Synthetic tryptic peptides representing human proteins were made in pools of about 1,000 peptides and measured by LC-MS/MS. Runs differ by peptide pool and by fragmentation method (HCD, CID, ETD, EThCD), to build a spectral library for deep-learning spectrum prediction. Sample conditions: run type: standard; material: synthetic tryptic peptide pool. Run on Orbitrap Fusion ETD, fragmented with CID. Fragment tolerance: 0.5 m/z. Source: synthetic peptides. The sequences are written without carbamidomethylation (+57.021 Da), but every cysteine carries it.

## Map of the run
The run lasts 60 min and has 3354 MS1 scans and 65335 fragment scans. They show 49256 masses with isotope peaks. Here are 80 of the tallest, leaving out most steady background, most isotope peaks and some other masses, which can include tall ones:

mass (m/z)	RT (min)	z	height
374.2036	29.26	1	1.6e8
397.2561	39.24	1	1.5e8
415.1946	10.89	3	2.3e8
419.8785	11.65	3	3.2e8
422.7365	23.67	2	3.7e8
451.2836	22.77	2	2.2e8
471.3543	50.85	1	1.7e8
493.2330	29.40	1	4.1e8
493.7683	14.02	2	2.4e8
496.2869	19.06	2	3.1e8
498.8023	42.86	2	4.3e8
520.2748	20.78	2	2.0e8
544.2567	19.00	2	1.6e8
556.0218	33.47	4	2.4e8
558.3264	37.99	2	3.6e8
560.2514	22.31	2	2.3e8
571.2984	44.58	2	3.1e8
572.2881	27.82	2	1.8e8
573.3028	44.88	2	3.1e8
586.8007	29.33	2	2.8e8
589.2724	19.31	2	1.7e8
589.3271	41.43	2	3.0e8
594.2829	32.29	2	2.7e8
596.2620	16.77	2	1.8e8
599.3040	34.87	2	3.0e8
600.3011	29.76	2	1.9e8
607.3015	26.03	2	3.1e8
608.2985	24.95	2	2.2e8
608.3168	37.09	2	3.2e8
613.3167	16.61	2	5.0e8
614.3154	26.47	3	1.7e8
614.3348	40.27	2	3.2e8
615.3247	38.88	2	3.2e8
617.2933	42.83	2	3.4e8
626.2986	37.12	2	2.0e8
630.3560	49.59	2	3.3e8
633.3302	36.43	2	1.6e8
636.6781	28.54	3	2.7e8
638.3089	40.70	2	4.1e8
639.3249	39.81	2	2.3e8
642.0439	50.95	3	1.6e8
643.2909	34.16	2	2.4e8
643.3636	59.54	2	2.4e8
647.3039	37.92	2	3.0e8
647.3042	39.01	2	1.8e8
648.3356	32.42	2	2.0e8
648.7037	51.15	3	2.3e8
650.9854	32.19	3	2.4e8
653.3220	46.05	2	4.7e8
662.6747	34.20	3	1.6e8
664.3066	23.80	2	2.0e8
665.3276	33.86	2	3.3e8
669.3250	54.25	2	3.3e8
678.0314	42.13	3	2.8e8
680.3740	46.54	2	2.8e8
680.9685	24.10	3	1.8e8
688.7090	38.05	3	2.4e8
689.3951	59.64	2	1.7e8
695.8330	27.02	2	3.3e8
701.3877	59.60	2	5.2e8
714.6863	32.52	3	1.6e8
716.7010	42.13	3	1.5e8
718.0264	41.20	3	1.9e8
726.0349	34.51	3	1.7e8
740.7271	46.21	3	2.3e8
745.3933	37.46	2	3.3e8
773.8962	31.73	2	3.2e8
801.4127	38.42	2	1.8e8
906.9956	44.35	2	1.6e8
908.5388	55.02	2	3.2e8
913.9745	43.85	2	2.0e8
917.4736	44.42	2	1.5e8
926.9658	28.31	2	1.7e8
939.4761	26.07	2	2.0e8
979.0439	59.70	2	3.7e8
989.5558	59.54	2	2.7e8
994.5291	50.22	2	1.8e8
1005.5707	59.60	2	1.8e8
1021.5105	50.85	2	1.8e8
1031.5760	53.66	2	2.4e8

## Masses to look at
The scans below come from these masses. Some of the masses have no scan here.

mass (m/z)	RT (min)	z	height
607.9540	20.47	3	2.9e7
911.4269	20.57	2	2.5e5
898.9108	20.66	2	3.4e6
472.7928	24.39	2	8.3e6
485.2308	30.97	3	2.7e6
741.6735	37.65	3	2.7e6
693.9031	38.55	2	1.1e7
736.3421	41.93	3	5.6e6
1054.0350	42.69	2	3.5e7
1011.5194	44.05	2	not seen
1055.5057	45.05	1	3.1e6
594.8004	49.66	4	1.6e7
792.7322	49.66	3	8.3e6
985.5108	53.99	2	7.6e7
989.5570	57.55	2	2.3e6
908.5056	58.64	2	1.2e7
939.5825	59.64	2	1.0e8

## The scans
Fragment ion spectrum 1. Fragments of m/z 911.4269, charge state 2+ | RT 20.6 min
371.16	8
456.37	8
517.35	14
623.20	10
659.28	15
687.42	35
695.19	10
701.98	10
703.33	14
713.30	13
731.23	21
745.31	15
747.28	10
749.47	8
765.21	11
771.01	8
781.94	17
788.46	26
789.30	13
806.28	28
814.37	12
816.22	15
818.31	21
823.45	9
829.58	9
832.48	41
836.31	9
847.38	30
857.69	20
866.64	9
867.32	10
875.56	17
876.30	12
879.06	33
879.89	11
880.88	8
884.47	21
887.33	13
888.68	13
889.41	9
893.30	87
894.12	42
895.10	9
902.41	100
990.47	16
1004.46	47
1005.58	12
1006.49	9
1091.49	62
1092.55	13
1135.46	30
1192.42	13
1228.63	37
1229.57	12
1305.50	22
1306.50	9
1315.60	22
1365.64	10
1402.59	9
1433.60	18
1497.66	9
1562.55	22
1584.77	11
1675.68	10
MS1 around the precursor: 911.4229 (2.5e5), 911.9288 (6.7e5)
Explained peaks:
y4 517.35
y6 +GL 687.42
y9 +STE 1004.46
y10 +S 1091.49
y11 +H 1228.63
y12 +S 1315.60
y13 +S 1402.59
y13^2 701.98
y14^2 +S 745.31
y16^2 +SS 832.48
b8 731.23
b9 +S 818.31
b12 +STE 1135.46
b13 +G 1192.42
b14 +L 1305.50
b15 +Q 1433.60
b16 +E 1562.55
b16^2 781.94
b17 +L 1675.68
y3-H2O 371.16
b8-H2O 713.30
b10-H2O 887.33
a8 703.33
parent-H2O^2 902.41
y9 13C 1005.58
y10 13C 1092.55
y11 13C 1229.57
b14 13C 1306.50
Peptide: ASSSSSSHSSTEGLQELK
Estimated confidence: 99%

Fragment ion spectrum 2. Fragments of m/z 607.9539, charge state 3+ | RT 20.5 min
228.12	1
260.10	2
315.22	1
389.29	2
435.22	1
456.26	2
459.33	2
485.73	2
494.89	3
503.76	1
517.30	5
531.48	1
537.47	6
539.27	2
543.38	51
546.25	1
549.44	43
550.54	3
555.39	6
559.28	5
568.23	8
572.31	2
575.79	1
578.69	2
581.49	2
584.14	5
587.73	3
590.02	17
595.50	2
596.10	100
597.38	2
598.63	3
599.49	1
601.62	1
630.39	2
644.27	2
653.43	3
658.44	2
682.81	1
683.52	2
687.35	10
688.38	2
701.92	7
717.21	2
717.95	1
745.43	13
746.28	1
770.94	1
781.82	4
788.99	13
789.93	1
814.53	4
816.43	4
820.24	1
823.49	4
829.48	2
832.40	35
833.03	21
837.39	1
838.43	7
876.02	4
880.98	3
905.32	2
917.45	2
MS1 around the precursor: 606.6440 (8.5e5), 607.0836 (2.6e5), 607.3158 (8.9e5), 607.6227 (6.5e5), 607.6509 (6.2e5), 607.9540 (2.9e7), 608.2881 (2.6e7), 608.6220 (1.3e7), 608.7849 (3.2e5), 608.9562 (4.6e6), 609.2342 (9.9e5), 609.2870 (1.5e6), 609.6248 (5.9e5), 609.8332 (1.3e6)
The same neutral mass as scan 1, at another charge and at about the same time. The peaks in common include scan 1's b16^2, y4, y6, y13^2, y14^2 and y16^2.
Explained peaks:
y4 517.30
y5 +L 630.39
y6 +G 687.35
y7 +E 816.43
y8^2 +T 459.33
y12^2 658.44
y13^2 +S 701.92
y14^2 +S 745.43
y15^2 +S 788.99
y16^2 +S 832.40
y17^2 +S 876.02
b12^2 568.23
b14^2 +GL 653.43
b15^2 +Q 717.21
b16^2 +E 781.82
b17^2 +L 838.43
y16-H2O^3 549.44
y6 13C 688.38
Peptide: ASSSSSSHSSTEGLQELK
Estimated confidence: 99%

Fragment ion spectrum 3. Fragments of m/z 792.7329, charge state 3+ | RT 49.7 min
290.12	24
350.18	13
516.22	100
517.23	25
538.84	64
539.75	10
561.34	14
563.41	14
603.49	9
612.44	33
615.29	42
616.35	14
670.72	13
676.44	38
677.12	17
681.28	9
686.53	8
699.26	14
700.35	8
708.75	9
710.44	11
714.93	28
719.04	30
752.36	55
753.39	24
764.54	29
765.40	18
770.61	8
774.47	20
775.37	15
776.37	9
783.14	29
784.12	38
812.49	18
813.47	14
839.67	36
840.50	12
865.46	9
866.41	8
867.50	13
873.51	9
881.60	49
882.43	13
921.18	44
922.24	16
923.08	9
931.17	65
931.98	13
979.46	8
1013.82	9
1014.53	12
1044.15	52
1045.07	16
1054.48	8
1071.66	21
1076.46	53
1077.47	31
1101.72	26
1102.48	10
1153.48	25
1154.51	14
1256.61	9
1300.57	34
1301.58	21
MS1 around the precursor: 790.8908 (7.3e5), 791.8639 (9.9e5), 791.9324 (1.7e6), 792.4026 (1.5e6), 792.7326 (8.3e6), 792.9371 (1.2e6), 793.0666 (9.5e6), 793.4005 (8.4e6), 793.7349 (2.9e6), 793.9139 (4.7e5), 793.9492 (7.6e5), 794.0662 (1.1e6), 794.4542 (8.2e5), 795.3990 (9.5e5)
Explained peaks:
y2 +DR 290.12
y4 +PE 516.22
y5 +V 615.29
y6 +H 752.36
y7 +L 865.46
y8 +N 979.46
y9 +P 1076.46
y9^2 538.84
y10^2 +F 612.44
y12^2 +NV 719.04
y13^2 +K 783.14
y14^2 +L 839.67
y15^2 +Y 921.18
y16^3 +W 676.44
y17^2 +D 1071.66
y17^3 714.93
b3 +SFD 350.18
b5 +WY 699.26
b8 +LKN 1054.48
b9 +V 1153.48
b10 +F 1300.57
b14^2 881.60
b15^2 +V 931.17
b17^2 +PE 1044.15
b18^2 +D 1101.72
b5-H2O 681.28
y4 13C 517.23
y5 13C 616.35
b5 13C 700.35
y6 13C 753.39
y9 13C 1077.47
b9 13C 1154.51
b10 13C 1301.58
Peptide: SFDWYLKNVFPNLHVPEDR
Estimated confidence: 99%

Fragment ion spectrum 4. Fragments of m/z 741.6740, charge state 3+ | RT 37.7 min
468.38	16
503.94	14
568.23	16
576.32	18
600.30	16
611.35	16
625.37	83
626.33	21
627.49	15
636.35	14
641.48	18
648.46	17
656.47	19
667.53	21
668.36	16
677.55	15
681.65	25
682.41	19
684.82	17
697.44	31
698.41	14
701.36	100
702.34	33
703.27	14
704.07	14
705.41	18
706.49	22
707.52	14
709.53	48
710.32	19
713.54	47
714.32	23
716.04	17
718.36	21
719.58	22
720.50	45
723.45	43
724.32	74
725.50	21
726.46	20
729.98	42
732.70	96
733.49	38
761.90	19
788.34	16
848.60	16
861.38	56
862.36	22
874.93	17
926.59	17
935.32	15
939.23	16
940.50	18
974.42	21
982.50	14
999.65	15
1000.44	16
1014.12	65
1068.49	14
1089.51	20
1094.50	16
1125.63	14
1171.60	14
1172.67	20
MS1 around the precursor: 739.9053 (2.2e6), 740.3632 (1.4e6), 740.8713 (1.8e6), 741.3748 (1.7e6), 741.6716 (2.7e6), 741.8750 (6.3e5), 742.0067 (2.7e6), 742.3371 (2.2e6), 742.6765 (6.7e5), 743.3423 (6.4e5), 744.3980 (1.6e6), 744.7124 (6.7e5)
Explained peaks:
y6 701.36
y7 +C 861.38
y8 +L 974.42
y9 +D 1089.51
y12^2 +FAQ 718.36
y15^2 +CFH 940.50
y16^2 +M(ox) 1014.12
b6 788.34
b7 +F 935.32
b7^2 468.38
b10^2 +AQD 625.37
b12^2 +LC 761.90
b14^2 +PE 874.93
b16^2 +QS 982.50
b8^2 or b4 503.94
y17^3 or y12-H2O^2 709.53
y6 13C 702.34
y7 13C 862.36
Peptide: PVM(ox)CFHFAQDLCPEQSLK
Estimated confidence: 99%

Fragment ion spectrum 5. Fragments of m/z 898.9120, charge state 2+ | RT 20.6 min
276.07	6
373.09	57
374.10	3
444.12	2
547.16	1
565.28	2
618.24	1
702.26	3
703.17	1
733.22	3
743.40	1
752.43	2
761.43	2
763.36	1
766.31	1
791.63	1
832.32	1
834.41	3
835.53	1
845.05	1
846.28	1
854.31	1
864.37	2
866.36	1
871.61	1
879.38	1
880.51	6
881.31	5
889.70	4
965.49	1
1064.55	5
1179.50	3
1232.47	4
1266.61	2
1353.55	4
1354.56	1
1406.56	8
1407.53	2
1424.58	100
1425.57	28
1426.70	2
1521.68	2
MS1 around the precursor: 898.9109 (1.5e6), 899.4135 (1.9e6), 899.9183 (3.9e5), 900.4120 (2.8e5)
Explained peaks:
y2 +PC 276.07
y3 +P 373.09
y4 +A 444.12
y6 +SS 618.24
y7 +D 733.22
y8 +V 832.32
y12 1232.47
b6 565.28
b8 +PT 763.36
b9 +T 864.37
b10 +T 965.49
b11 +V 1064.55
b12 +D 1179.50
b13 +S 1266.61
b14 +S 1353.55
b15 +A 1424.58
b16 +P 1521.68
b6-H2O 547.16
b15-H2O 1406.56
y3 13C 374.10
b14 13C 1354.56
b15-H2O 13C 1407.53
b15 13C 1425.57
Peptide: HPATGTPTTTVDSSAPPC
Estimated confidence: 99%

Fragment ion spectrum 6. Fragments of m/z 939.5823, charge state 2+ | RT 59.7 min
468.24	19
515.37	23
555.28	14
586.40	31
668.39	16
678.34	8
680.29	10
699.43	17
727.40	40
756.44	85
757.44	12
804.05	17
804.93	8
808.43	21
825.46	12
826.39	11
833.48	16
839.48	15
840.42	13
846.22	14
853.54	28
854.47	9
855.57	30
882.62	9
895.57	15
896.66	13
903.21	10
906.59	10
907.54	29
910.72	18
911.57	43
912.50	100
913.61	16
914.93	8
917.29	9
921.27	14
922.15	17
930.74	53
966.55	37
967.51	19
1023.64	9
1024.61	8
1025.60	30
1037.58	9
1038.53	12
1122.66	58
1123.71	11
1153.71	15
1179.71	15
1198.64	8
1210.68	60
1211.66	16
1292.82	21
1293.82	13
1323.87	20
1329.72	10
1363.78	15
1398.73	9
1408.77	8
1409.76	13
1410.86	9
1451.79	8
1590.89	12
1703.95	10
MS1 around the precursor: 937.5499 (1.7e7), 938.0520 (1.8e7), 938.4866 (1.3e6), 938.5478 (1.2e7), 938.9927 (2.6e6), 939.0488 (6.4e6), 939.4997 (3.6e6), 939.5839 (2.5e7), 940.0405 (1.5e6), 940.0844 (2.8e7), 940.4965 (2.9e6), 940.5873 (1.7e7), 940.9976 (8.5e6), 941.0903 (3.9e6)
Explained peaks:
y4 515.37
y5 +A 586.40
y6 +L 699.43
y7 +G 756.44
y8 +V 855.57
y9 +G 912.50
y10 +L 1025.60
y11 +Q 1153.71
y12 +G 1210.68
y13 +L 1323.87
y15 +GA 1451.79
y17^2 +IT 833.48
b6 555.28
b7 +L 668.39
b9 +GQ 853.54
b10 +L 966.55
b11 +G 1023.64
b12 +V 1122.66
b13 +G 1179.71
b14 +L 1292.82
b15 +A 1363.78
b17 +NL 1590.89
b18 +L 1703.95
a9 825.46
parent-H2O^2 930.74
y7 13C 757.44
b9 13C 854.47
y9 13C 913.61
b10 13C 967.51
b12 13C 1123.71
y12 13C 1211.66
b14 13C 1293.82
Peptide: VLITGALGQLGVGLANLLR
Estimated confidence: 99%

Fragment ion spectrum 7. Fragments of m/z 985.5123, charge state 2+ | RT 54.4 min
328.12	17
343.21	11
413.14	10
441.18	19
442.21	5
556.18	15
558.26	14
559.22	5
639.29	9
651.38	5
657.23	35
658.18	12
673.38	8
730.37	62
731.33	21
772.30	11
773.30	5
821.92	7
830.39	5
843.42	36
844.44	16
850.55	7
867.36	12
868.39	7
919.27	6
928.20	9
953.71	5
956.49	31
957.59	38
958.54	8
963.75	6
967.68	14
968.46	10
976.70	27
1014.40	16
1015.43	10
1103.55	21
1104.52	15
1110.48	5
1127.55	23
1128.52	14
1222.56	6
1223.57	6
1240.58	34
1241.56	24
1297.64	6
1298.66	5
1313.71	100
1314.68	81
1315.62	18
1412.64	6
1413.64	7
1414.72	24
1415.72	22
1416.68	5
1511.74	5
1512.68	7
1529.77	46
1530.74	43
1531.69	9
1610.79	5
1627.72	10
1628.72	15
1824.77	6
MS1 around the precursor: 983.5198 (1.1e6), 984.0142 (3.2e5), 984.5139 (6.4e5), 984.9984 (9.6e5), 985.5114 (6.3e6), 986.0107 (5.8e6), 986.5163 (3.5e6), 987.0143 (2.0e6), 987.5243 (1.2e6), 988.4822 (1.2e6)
Explained peaks:
y3 +PVK 343.21
y5 +SQ 558.26
y6 +D 673.38
y7 +G 730.37
y8 +L 843.42
y9 +L 956.49
y10 +F 1103.55
y12 +PL 1313.71
y14 +TD 1529.77
b4 441.18
b6 +TD 657.23
b8 +PL 867.36
b9 +F 1014.40
b10 +L 1127.55
b11 +L 1240.58
b12 +G 1297.64
b13 +D 1412.64
b15 +SQ 1627.72
y14-H2O 1511.74
y14-NH3 1512.68
b6-H2O 639.29
b10-NH3 1110.48
b11-H2O 1222.56
b15-NH3 1610.79
a4 413.14
parent-H2O^2 976.70
b4 13C 442.21
y5 13C 559.22
b6 13C 658.18
y7 13C 731.33
y8 13C 844.44
b8 13C 868.39
b9 13C 1015.43
y10 13C 1104.52
b10 13C 1128.52
b11-H2O 13C 1223.57
b11 13C 1241.56
b12 13C 1298.66
y12 13C 1314.68
y14 13C 1530.74
Peptide: PDIDTDPLFLLGDSQPVK
Estimated confidence: 98%

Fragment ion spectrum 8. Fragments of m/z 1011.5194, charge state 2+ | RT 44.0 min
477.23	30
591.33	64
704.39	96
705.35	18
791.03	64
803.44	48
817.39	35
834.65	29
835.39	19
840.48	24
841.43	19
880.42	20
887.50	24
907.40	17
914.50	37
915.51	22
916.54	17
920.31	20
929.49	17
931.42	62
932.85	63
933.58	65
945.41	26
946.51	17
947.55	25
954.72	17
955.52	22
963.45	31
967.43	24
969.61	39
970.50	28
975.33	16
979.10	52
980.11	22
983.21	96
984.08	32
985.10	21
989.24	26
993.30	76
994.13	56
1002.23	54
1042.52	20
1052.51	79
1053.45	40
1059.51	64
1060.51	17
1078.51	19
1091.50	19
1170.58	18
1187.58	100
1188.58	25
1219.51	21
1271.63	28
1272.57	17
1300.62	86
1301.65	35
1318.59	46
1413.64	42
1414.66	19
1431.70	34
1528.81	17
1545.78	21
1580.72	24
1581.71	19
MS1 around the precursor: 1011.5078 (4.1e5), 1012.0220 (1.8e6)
Explained peaks:
y4 477.23
y5 +N 591.33
y6 +L 704.39
y7 +V 803.44
y8 +Q 931.42
y9 +Q 1059.51
y10 +Q 1187.58
y11 +L 1300.62
y12 +L 1413.64
y13 +D 1528.81
y16^2 +ASS 887.50
b8 835.39
b9 +Q 963.45
b10 +Q 1091.50
b11 +Q 1219.51
b12 +V 1318.59
b13 +L 1431.70
b14 +N 1545.78
y9-NH3 1042.52
y10-NH3 1170.58
b8-H2O 817.39
b9-H2O 945.41
parent-H2O^2 1002.23
y6 13C 705.35
b9-H2O 13C 946.51
y9 13C 1060.51
y10 13C 1188.58
y11 13C 1301.65
Peptide: FTASSDLLQQQVLNSGWK
Estimated confidence: 99%

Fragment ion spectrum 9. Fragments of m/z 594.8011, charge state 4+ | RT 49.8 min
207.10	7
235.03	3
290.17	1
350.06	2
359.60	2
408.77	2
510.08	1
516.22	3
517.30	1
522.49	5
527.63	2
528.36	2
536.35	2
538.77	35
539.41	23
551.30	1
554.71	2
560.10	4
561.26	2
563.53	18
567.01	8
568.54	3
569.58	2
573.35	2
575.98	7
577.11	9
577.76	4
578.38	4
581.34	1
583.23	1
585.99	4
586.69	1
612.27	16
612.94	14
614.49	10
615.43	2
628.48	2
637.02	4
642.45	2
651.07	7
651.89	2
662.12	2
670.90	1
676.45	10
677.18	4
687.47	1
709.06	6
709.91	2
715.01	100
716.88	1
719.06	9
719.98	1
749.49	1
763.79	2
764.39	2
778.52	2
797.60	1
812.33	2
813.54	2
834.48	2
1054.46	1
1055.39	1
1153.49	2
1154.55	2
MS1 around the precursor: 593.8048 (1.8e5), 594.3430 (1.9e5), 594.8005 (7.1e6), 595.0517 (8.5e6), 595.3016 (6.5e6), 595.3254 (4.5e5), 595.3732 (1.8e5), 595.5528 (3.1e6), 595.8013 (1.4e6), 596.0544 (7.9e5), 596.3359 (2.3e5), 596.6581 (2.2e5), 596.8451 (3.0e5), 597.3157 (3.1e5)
The same neutral mass as scan 3, in a different charge state and at about the same time. The peaks in common include scan 3's b9, y4, y9^2, y10^2, y12^2, y16^3 and y17^3.
Explained peaks:
y4 516.22
y9^2 538.77
y10^2 +F 612.27
y10^3 408.77
y11^2 +V 662.12
y12^2 +N 719.06
y13^3 +K 522.49
y14^3 +L 560.10
y15^3 +Y 614.49
y16^3 +W 676.45
y17^3 +D 715.01
y18^3 +F 763.79
b2 +SF 235.03
b9 1153.49
b9^2 577.11
b10^2 +F 651.07
a2 207.10
y4 13C 517.30
b9 13C 1154.55
Peptide: SFDWYLKNVFPNLHVPEDR
Estimated confidence: 99%

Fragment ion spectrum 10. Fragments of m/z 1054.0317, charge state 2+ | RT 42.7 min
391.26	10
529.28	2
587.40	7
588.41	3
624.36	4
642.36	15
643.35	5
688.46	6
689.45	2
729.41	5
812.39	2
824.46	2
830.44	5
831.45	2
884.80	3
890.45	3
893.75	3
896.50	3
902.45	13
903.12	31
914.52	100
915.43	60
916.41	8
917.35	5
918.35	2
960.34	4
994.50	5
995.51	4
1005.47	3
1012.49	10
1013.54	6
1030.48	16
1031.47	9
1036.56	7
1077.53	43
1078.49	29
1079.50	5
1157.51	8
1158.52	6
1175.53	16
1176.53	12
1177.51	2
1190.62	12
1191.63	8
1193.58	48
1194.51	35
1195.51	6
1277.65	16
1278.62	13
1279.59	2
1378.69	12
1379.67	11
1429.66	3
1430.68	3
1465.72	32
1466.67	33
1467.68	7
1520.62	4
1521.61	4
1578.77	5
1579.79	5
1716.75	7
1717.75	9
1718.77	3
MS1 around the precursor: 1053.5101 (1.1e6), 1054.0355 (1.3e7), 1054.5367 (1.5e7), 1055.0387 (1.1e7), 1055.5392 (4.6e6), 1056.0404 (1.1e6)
Explained peaks:
y3 +PFK 391.26
y5 +PV 587.40
y6 +T 688.46
y8 +PE 914.52
y9 +Y 1077.53
y10 +L 1190.62
y11 +S 1277.65
y12 +T 1378.69
y13 +S 1465.72
y14 +I 1578.77
y16^2 +PQ 902.45
b5 529.28
b6 +I 642.36
b7 +S 729.41
b8 +T 830.44
b9 +S 917.35
b10 +L 1030.48
b11 +Y 1193.58
b14 +PET 1520.62
b16 +PV 1716.75
y8-H2O 896.50
y18-H2O^2 994.50
b6-H2O 624.36
b8-H2O 812.39
b10-H2O 1012.49
b11-H2O 1175.53
y5 13C 588.41
b6 13C 643.35
y6 13C 689.45
b8 13C 831.45
y8 13C 915.43
b9 13C 918.35
b10 13C 1031.47
y9 13C 1078.49
y10 13C 1191.63
b11 13C 1194.51
y11 13C 1278.62
y12 13C 1379.67
y13 13C 1466.67
b14 13C 1521.61
y14 13C 1579.79
Peptide: TSDPQISTSLYPETPVPFK
Estimated confidence: 99%

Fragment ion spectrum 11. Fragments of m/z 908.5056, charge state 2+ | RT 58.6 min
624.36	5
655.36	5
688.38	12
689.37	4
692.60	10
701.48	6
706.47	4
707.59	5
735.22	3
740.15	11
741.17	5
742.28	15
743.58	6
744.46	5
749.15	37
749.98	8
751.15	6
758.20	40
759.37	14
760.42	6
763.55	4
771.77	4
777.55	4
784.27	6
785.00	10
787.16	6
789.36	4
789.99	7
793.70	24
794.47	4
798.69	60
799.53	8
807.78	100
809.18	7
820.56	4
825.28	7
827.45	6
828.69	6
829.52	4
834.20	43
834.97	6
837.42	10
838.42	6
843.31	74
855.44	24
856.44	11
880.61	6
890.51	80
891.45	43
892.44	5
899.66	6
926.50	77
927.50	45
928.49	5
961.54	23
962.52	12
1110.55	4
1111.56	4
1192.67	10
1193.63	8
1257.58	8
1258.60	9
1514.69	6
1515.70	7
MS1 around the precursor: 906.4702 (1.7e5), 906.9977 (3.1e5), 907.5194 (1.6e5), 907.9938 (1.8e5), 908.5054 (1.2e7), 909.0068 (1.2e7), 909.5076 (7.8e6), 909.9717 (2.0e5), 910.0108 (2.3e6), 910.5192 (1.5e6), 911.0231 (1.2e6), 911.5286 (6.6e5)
Explained peaks:
y9 890.51
y10 +A 961.54
b6 655.36
b8 +SL 855.44
b9 +A 926.50
b11 +PS 1110.55
b12 +F 1257.58
b15 +GSL 1514.69
b15^2 758.20
b16^2 +V 807.78
y7-H2O 688.38
b8-H2O 837.42
a8 827.45
b7 or y15^2 742.28
parent-H2O^2 899.66
b8 13C 856.44
y9 13C 891.45
b9 13C 927.50
y10 13C 962.52
b15 13C 1515.70
Peptide: VSFAHLSLAPSFGSLVAL
Estimated confidence: 99%

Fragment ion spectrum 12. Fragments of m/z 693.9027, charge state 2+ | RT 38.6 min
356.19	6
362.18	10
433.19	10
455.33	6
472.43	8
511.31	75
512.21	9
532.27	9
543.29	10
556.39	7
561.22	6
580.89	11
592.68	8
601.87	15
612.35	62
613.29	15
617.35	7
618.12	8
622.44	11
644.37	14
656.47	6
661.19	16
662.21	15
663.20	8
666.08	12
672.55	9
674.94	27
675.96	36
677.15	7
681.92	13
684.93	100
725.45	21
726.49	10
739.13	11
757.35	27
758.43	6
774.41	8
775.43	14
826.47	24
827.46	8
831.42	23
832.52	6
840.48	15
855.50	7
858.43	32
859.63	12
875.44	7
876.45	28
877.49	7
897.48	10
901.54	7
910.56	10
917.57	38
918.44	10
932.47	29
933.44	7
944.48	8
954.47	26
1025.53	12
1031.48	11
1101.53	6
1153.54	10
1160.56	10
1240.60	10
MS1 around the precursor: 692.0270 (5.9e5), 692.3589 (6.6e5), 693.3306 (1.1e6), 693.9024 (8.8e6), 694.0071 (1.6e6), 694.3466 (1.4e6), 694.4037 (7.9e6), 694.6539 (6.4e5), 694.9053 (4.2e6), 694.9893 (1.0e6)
Explained peaks:
y5 511.31
y6 +T 612.35
y7 +I 725.45
y8 +T 826.47
y9 +A 897.48
y10 +G 954.47
y11 +F 1101.53
y12^2 +T 601.87
b4 433.19
b6 +GA 561.22
b8 +TI 775.43
b9 +T 876.45
b13 1240.60
b6-H2O 543.29
b7-H2O 644.37
b8-H2O 757.35
b9-H2O 858.43
parent-H2O^2 684.93
y5 13C 512.21
y6 13C 613.29
y7 13C 726.49
y8 13C 827.46
b9 13C 877.49
Peptide: IATFGATITPPAVK
Estimated confidence: 99%

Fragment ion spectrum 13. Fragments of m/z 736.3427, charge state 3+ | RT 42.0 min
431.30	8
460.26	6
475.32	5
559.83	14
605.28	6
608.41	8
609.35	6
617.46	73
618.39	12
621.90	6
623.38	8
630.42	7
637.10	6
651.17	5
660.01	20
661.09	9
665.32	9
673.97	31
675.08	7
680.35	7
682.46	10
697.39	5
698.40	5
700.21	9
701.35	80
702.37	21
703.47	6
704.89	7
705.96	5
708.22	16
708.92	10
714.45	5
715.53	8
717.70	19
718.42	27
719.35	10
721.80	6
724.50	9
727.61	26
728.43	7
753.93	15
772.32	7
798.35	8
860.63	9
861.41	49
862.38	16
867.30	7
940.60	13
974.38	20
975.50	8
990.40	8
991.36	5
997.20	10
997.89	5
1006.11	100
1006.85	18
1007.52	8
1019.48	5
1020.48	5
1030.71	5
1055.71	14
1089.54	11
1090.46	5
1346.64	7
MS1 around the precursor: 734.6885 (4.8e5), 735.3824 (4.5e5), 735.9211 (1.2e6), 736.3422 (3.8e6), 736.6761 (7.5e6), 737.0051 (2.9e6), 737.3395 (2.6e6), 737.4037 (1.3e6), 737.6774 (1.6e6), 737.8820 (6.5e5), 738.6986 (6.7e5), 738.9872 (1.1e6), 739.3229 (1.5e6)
Relative to scan 4, this peptide measures about 15.99 Da lighter. The peaks in common include scan 4's y6, y7, y9, y12^2 and y15^2. Shifted by that mass, divided by the ion's charge: that scan's b6 to 772.32, b10^2 to 617.46, b12^2 to 753.93, y16^2 to 1006.11.
Explained peaks:
y4 475.32
y6 +PE 701.35
y7 +C 861.41
y7^2 431.30
y9 +DL 1089.54
y12^2 +FAQ 718.42
y14^2 +FH 860.63
y15^2 +C 940.60
y16^2 +M 1006.11
y17^2 +V 1055.71
b6 772.32
b8 +FA 990.40
b9^2 +Q 559.83
b10^2 +D 617.46
b11 +L 1346.64
b11^2 673.97
b12^2 +C 753.93
y8 or b16^2 974.38
y6 13C 702.37
y7 13C 862.38
b8 13C 991.36
y9 13C 1090.46
Peptide: PVMCFHFAQDLCPEQSLK
Estimated confidence: 99%

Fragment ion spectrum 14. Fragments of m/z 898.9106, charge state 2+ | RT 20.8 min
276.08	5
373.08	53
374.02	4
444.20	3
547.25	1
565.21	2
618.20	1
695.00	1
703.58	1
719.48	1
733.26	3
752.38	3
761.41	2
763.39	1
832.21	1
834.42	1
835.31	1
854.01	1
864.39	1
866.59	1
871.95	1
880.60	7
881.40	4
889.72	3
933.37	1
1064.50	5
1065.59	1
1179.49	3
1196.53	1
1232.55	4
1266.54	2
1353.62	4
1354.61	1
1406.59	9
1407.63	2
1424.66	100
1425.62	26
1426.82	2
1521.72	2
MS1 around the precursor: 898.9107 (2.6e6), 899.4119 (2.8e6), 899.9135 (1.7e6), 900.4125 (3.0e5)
The same precursor as scan 5 and at about the same time. Shared peaks include that scan's b15, b16, y2, y3, y4, y6, y7 and y12.
Explained peaks:
y2 +PC 276.08
y3 +P 373.08
y4 +A 444.20
y6 +SS 618.20
y7 +D 733.26
y12 1232.55
b6 565.21
b8 +PT 763.39
b9 +T 864.39
b11 +TV 1064.50
b12 +D 1179.49
b13 +S 1266.54
b14 +S 1353.62
b15 +A 1424.66
b16 +P 1521.72
b6-H2O 547.25
b15-H2O 1406.59
b16-H2O^2 752.38
y3 13C 374.02
b11 13C 1065.59
b14 13C 1354.61
b15 13C 1425.62
Peptide: HPATGTPTTTVDSSAPPC
Estimated confidence: 99%

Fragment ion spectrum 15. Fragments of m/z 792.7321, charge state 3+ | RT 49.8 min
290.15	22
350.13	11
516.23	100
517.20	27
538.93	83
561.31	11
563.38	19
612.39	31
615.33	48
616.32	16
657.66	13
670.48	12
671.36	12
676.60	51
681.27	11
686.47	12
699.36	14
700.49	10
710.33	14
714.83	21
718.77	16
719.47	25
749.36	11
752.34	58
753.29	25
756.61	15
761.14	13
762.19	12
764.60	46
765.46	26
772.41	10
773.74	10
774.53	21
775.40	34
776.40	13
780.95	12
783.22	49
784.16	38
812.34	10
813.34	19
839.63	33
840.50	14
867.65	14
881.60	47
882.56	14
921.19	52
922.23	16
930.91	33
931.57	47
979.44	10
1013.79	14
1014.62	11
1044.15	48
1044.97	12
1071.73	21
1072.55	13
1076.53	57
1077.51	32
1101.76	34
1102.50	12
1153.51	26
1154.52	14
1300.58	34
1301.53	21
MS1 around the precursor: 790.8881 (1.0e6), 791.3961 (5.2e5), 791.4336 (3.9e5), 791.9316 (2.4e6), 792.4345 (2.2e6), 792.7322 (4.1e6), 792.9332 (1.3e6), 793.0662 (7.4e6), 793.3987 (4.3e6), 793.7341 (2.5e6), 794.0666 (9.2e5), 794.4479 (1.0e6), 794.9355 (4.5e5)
The same neutral mass as scan 9, in a different charge state and at about the same time. The peaks in common include that scan's b9, y4, y9^2, y10^2, y12^2, y16^3 and y17^3.
Explained peaks:
y2 +DR 290.15
y4 +PE 516.23
y5 +V 615.33
y6 +H 752.34
y8 +NL 979.44
y9 +P 1076.53
y9^2 538.93
y10^2 +F 612.39
y12^2 +NV 718.77
y13^2 +K 783.22
y14^2 +L 839.63
y15^2 +Y 921.19
y16^3 +W 676.60
y17^2 +D 1071.73
y17^3 714.83
b3 +SFD 350.13
b6 +WYL 812.34
b9 +KNV 1153.51
b10 +F 1300.58
b12^2 +PN 756.61
b14^2 +LH 881.60
b15^2 +V 930.91
b17^2 +PE 1044.15
b18^2 +D 1101.76
b5-H2O 681.27
b11^2 or b5 699.36
y4 13C 517.20
y5 13C 616.32
y6 13C 753.29
y9 13C 1077.51
b9 13C 1154.52
b10 13C 1301.53
Peptide: SFDWYLKNVFPNLHVPEDR
Estimated confidence: 99%

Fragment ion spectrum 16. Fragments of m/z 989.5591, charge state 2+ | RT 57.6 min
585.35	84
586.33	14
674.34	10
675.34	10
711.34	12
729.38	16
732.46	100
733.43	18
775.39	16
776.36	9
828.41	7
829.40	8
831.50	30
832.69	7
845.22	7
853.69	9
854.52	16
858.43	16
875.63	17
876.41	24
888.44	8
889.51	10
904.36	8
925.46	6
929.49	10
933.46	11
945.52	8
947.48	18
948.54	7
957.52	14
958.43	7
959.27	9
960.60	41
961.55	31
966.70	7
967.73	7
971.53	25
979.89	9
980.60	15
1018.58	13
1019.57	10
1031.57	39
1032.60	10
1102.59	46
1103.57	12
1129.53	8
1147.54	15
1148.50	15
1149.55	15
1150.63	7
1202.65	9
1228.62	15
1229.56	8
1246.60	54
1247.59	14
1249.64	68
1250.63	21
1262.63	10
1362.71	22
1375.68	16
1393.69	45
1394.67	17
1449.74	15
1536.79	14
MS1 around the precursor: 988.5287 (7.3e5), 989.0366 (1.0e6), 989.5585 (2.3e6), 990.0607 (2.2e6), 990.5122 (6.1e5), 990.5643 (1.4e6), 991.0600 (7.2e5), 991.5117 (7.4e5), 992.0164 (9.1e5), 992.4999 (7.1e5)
Explained peaks:
y5 585.35
y6 +F 732.46
y7 +V 831.50
y8 +E 960.60
y9 +A 1031.57
y10 +A 1102.59
y11 +F 1249.64
y12 +L 1362.71
y13 +S 1449.74
y14 +S 1536.79
y17^2 +SAL 904.36
b8 729.38
b9 +F 876.41
b10 +A 947.48
b11 +A 1018.58
b12 +E 1147.54
b13 +V 1246.60
b14 +F 1393.69
b8-H2O 711.34
b9-H2O 858.43
b10-H2O 929.49
b12-H2O 1129.53
b13-H2O 1228.62
b14-H2O 1375.68
parent-H2O^2 980.60
y5 13C 586.33
y6 13C 733.43
y7 13C 832.69
b10 13C 948.54
y8 13C 961.55
b11 13C 1019.57
y9 13C 1032.60
y10 13C 1103.57
b13-H2O 13C 1229.56
b13 13C 1247.59
y11 13C 1250.63
b14 13C 1394.67
Peptide: AVSALSSLFAAEVFPTVIR
Estimated confidence: 99%

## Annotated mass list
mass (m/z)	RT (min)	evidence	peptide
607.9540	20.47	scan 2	ASSSSSSHSSTEGLQELK
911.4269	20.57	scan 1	ASSSSSSHSSTEGLQELK
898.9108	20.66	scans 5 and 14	HPATGTPTTTVDSSAPPC
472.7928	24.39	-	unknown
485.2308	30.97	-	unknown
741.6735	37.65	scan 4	PVM(ox)CFHFAQDLCPEQSLK
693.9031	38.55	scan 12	IATFGATITPPAVK
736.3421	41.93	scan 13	PVMCFHFAQDLCPEQSLK
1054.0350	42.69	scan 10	TSDPQISTSLYPETPVPFK
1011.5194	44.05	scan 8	FTASSDLLQQQVLNSGWK
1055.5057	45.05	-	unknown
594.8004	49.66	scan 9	SFDWYLKNVFPNLHVPEDR
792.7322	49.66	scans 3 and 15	SFDWYLKNVFPNLHVPEDR
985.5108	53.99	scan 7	PDIDTDPLFLLGDSQPVK
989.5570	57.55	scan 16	AVSALSSLFAAEVFPTVIR
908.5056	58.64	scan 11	VSFAHLSLAPSFGSLVAL
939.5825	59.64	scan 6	VLITGALGQLGVGLANLLR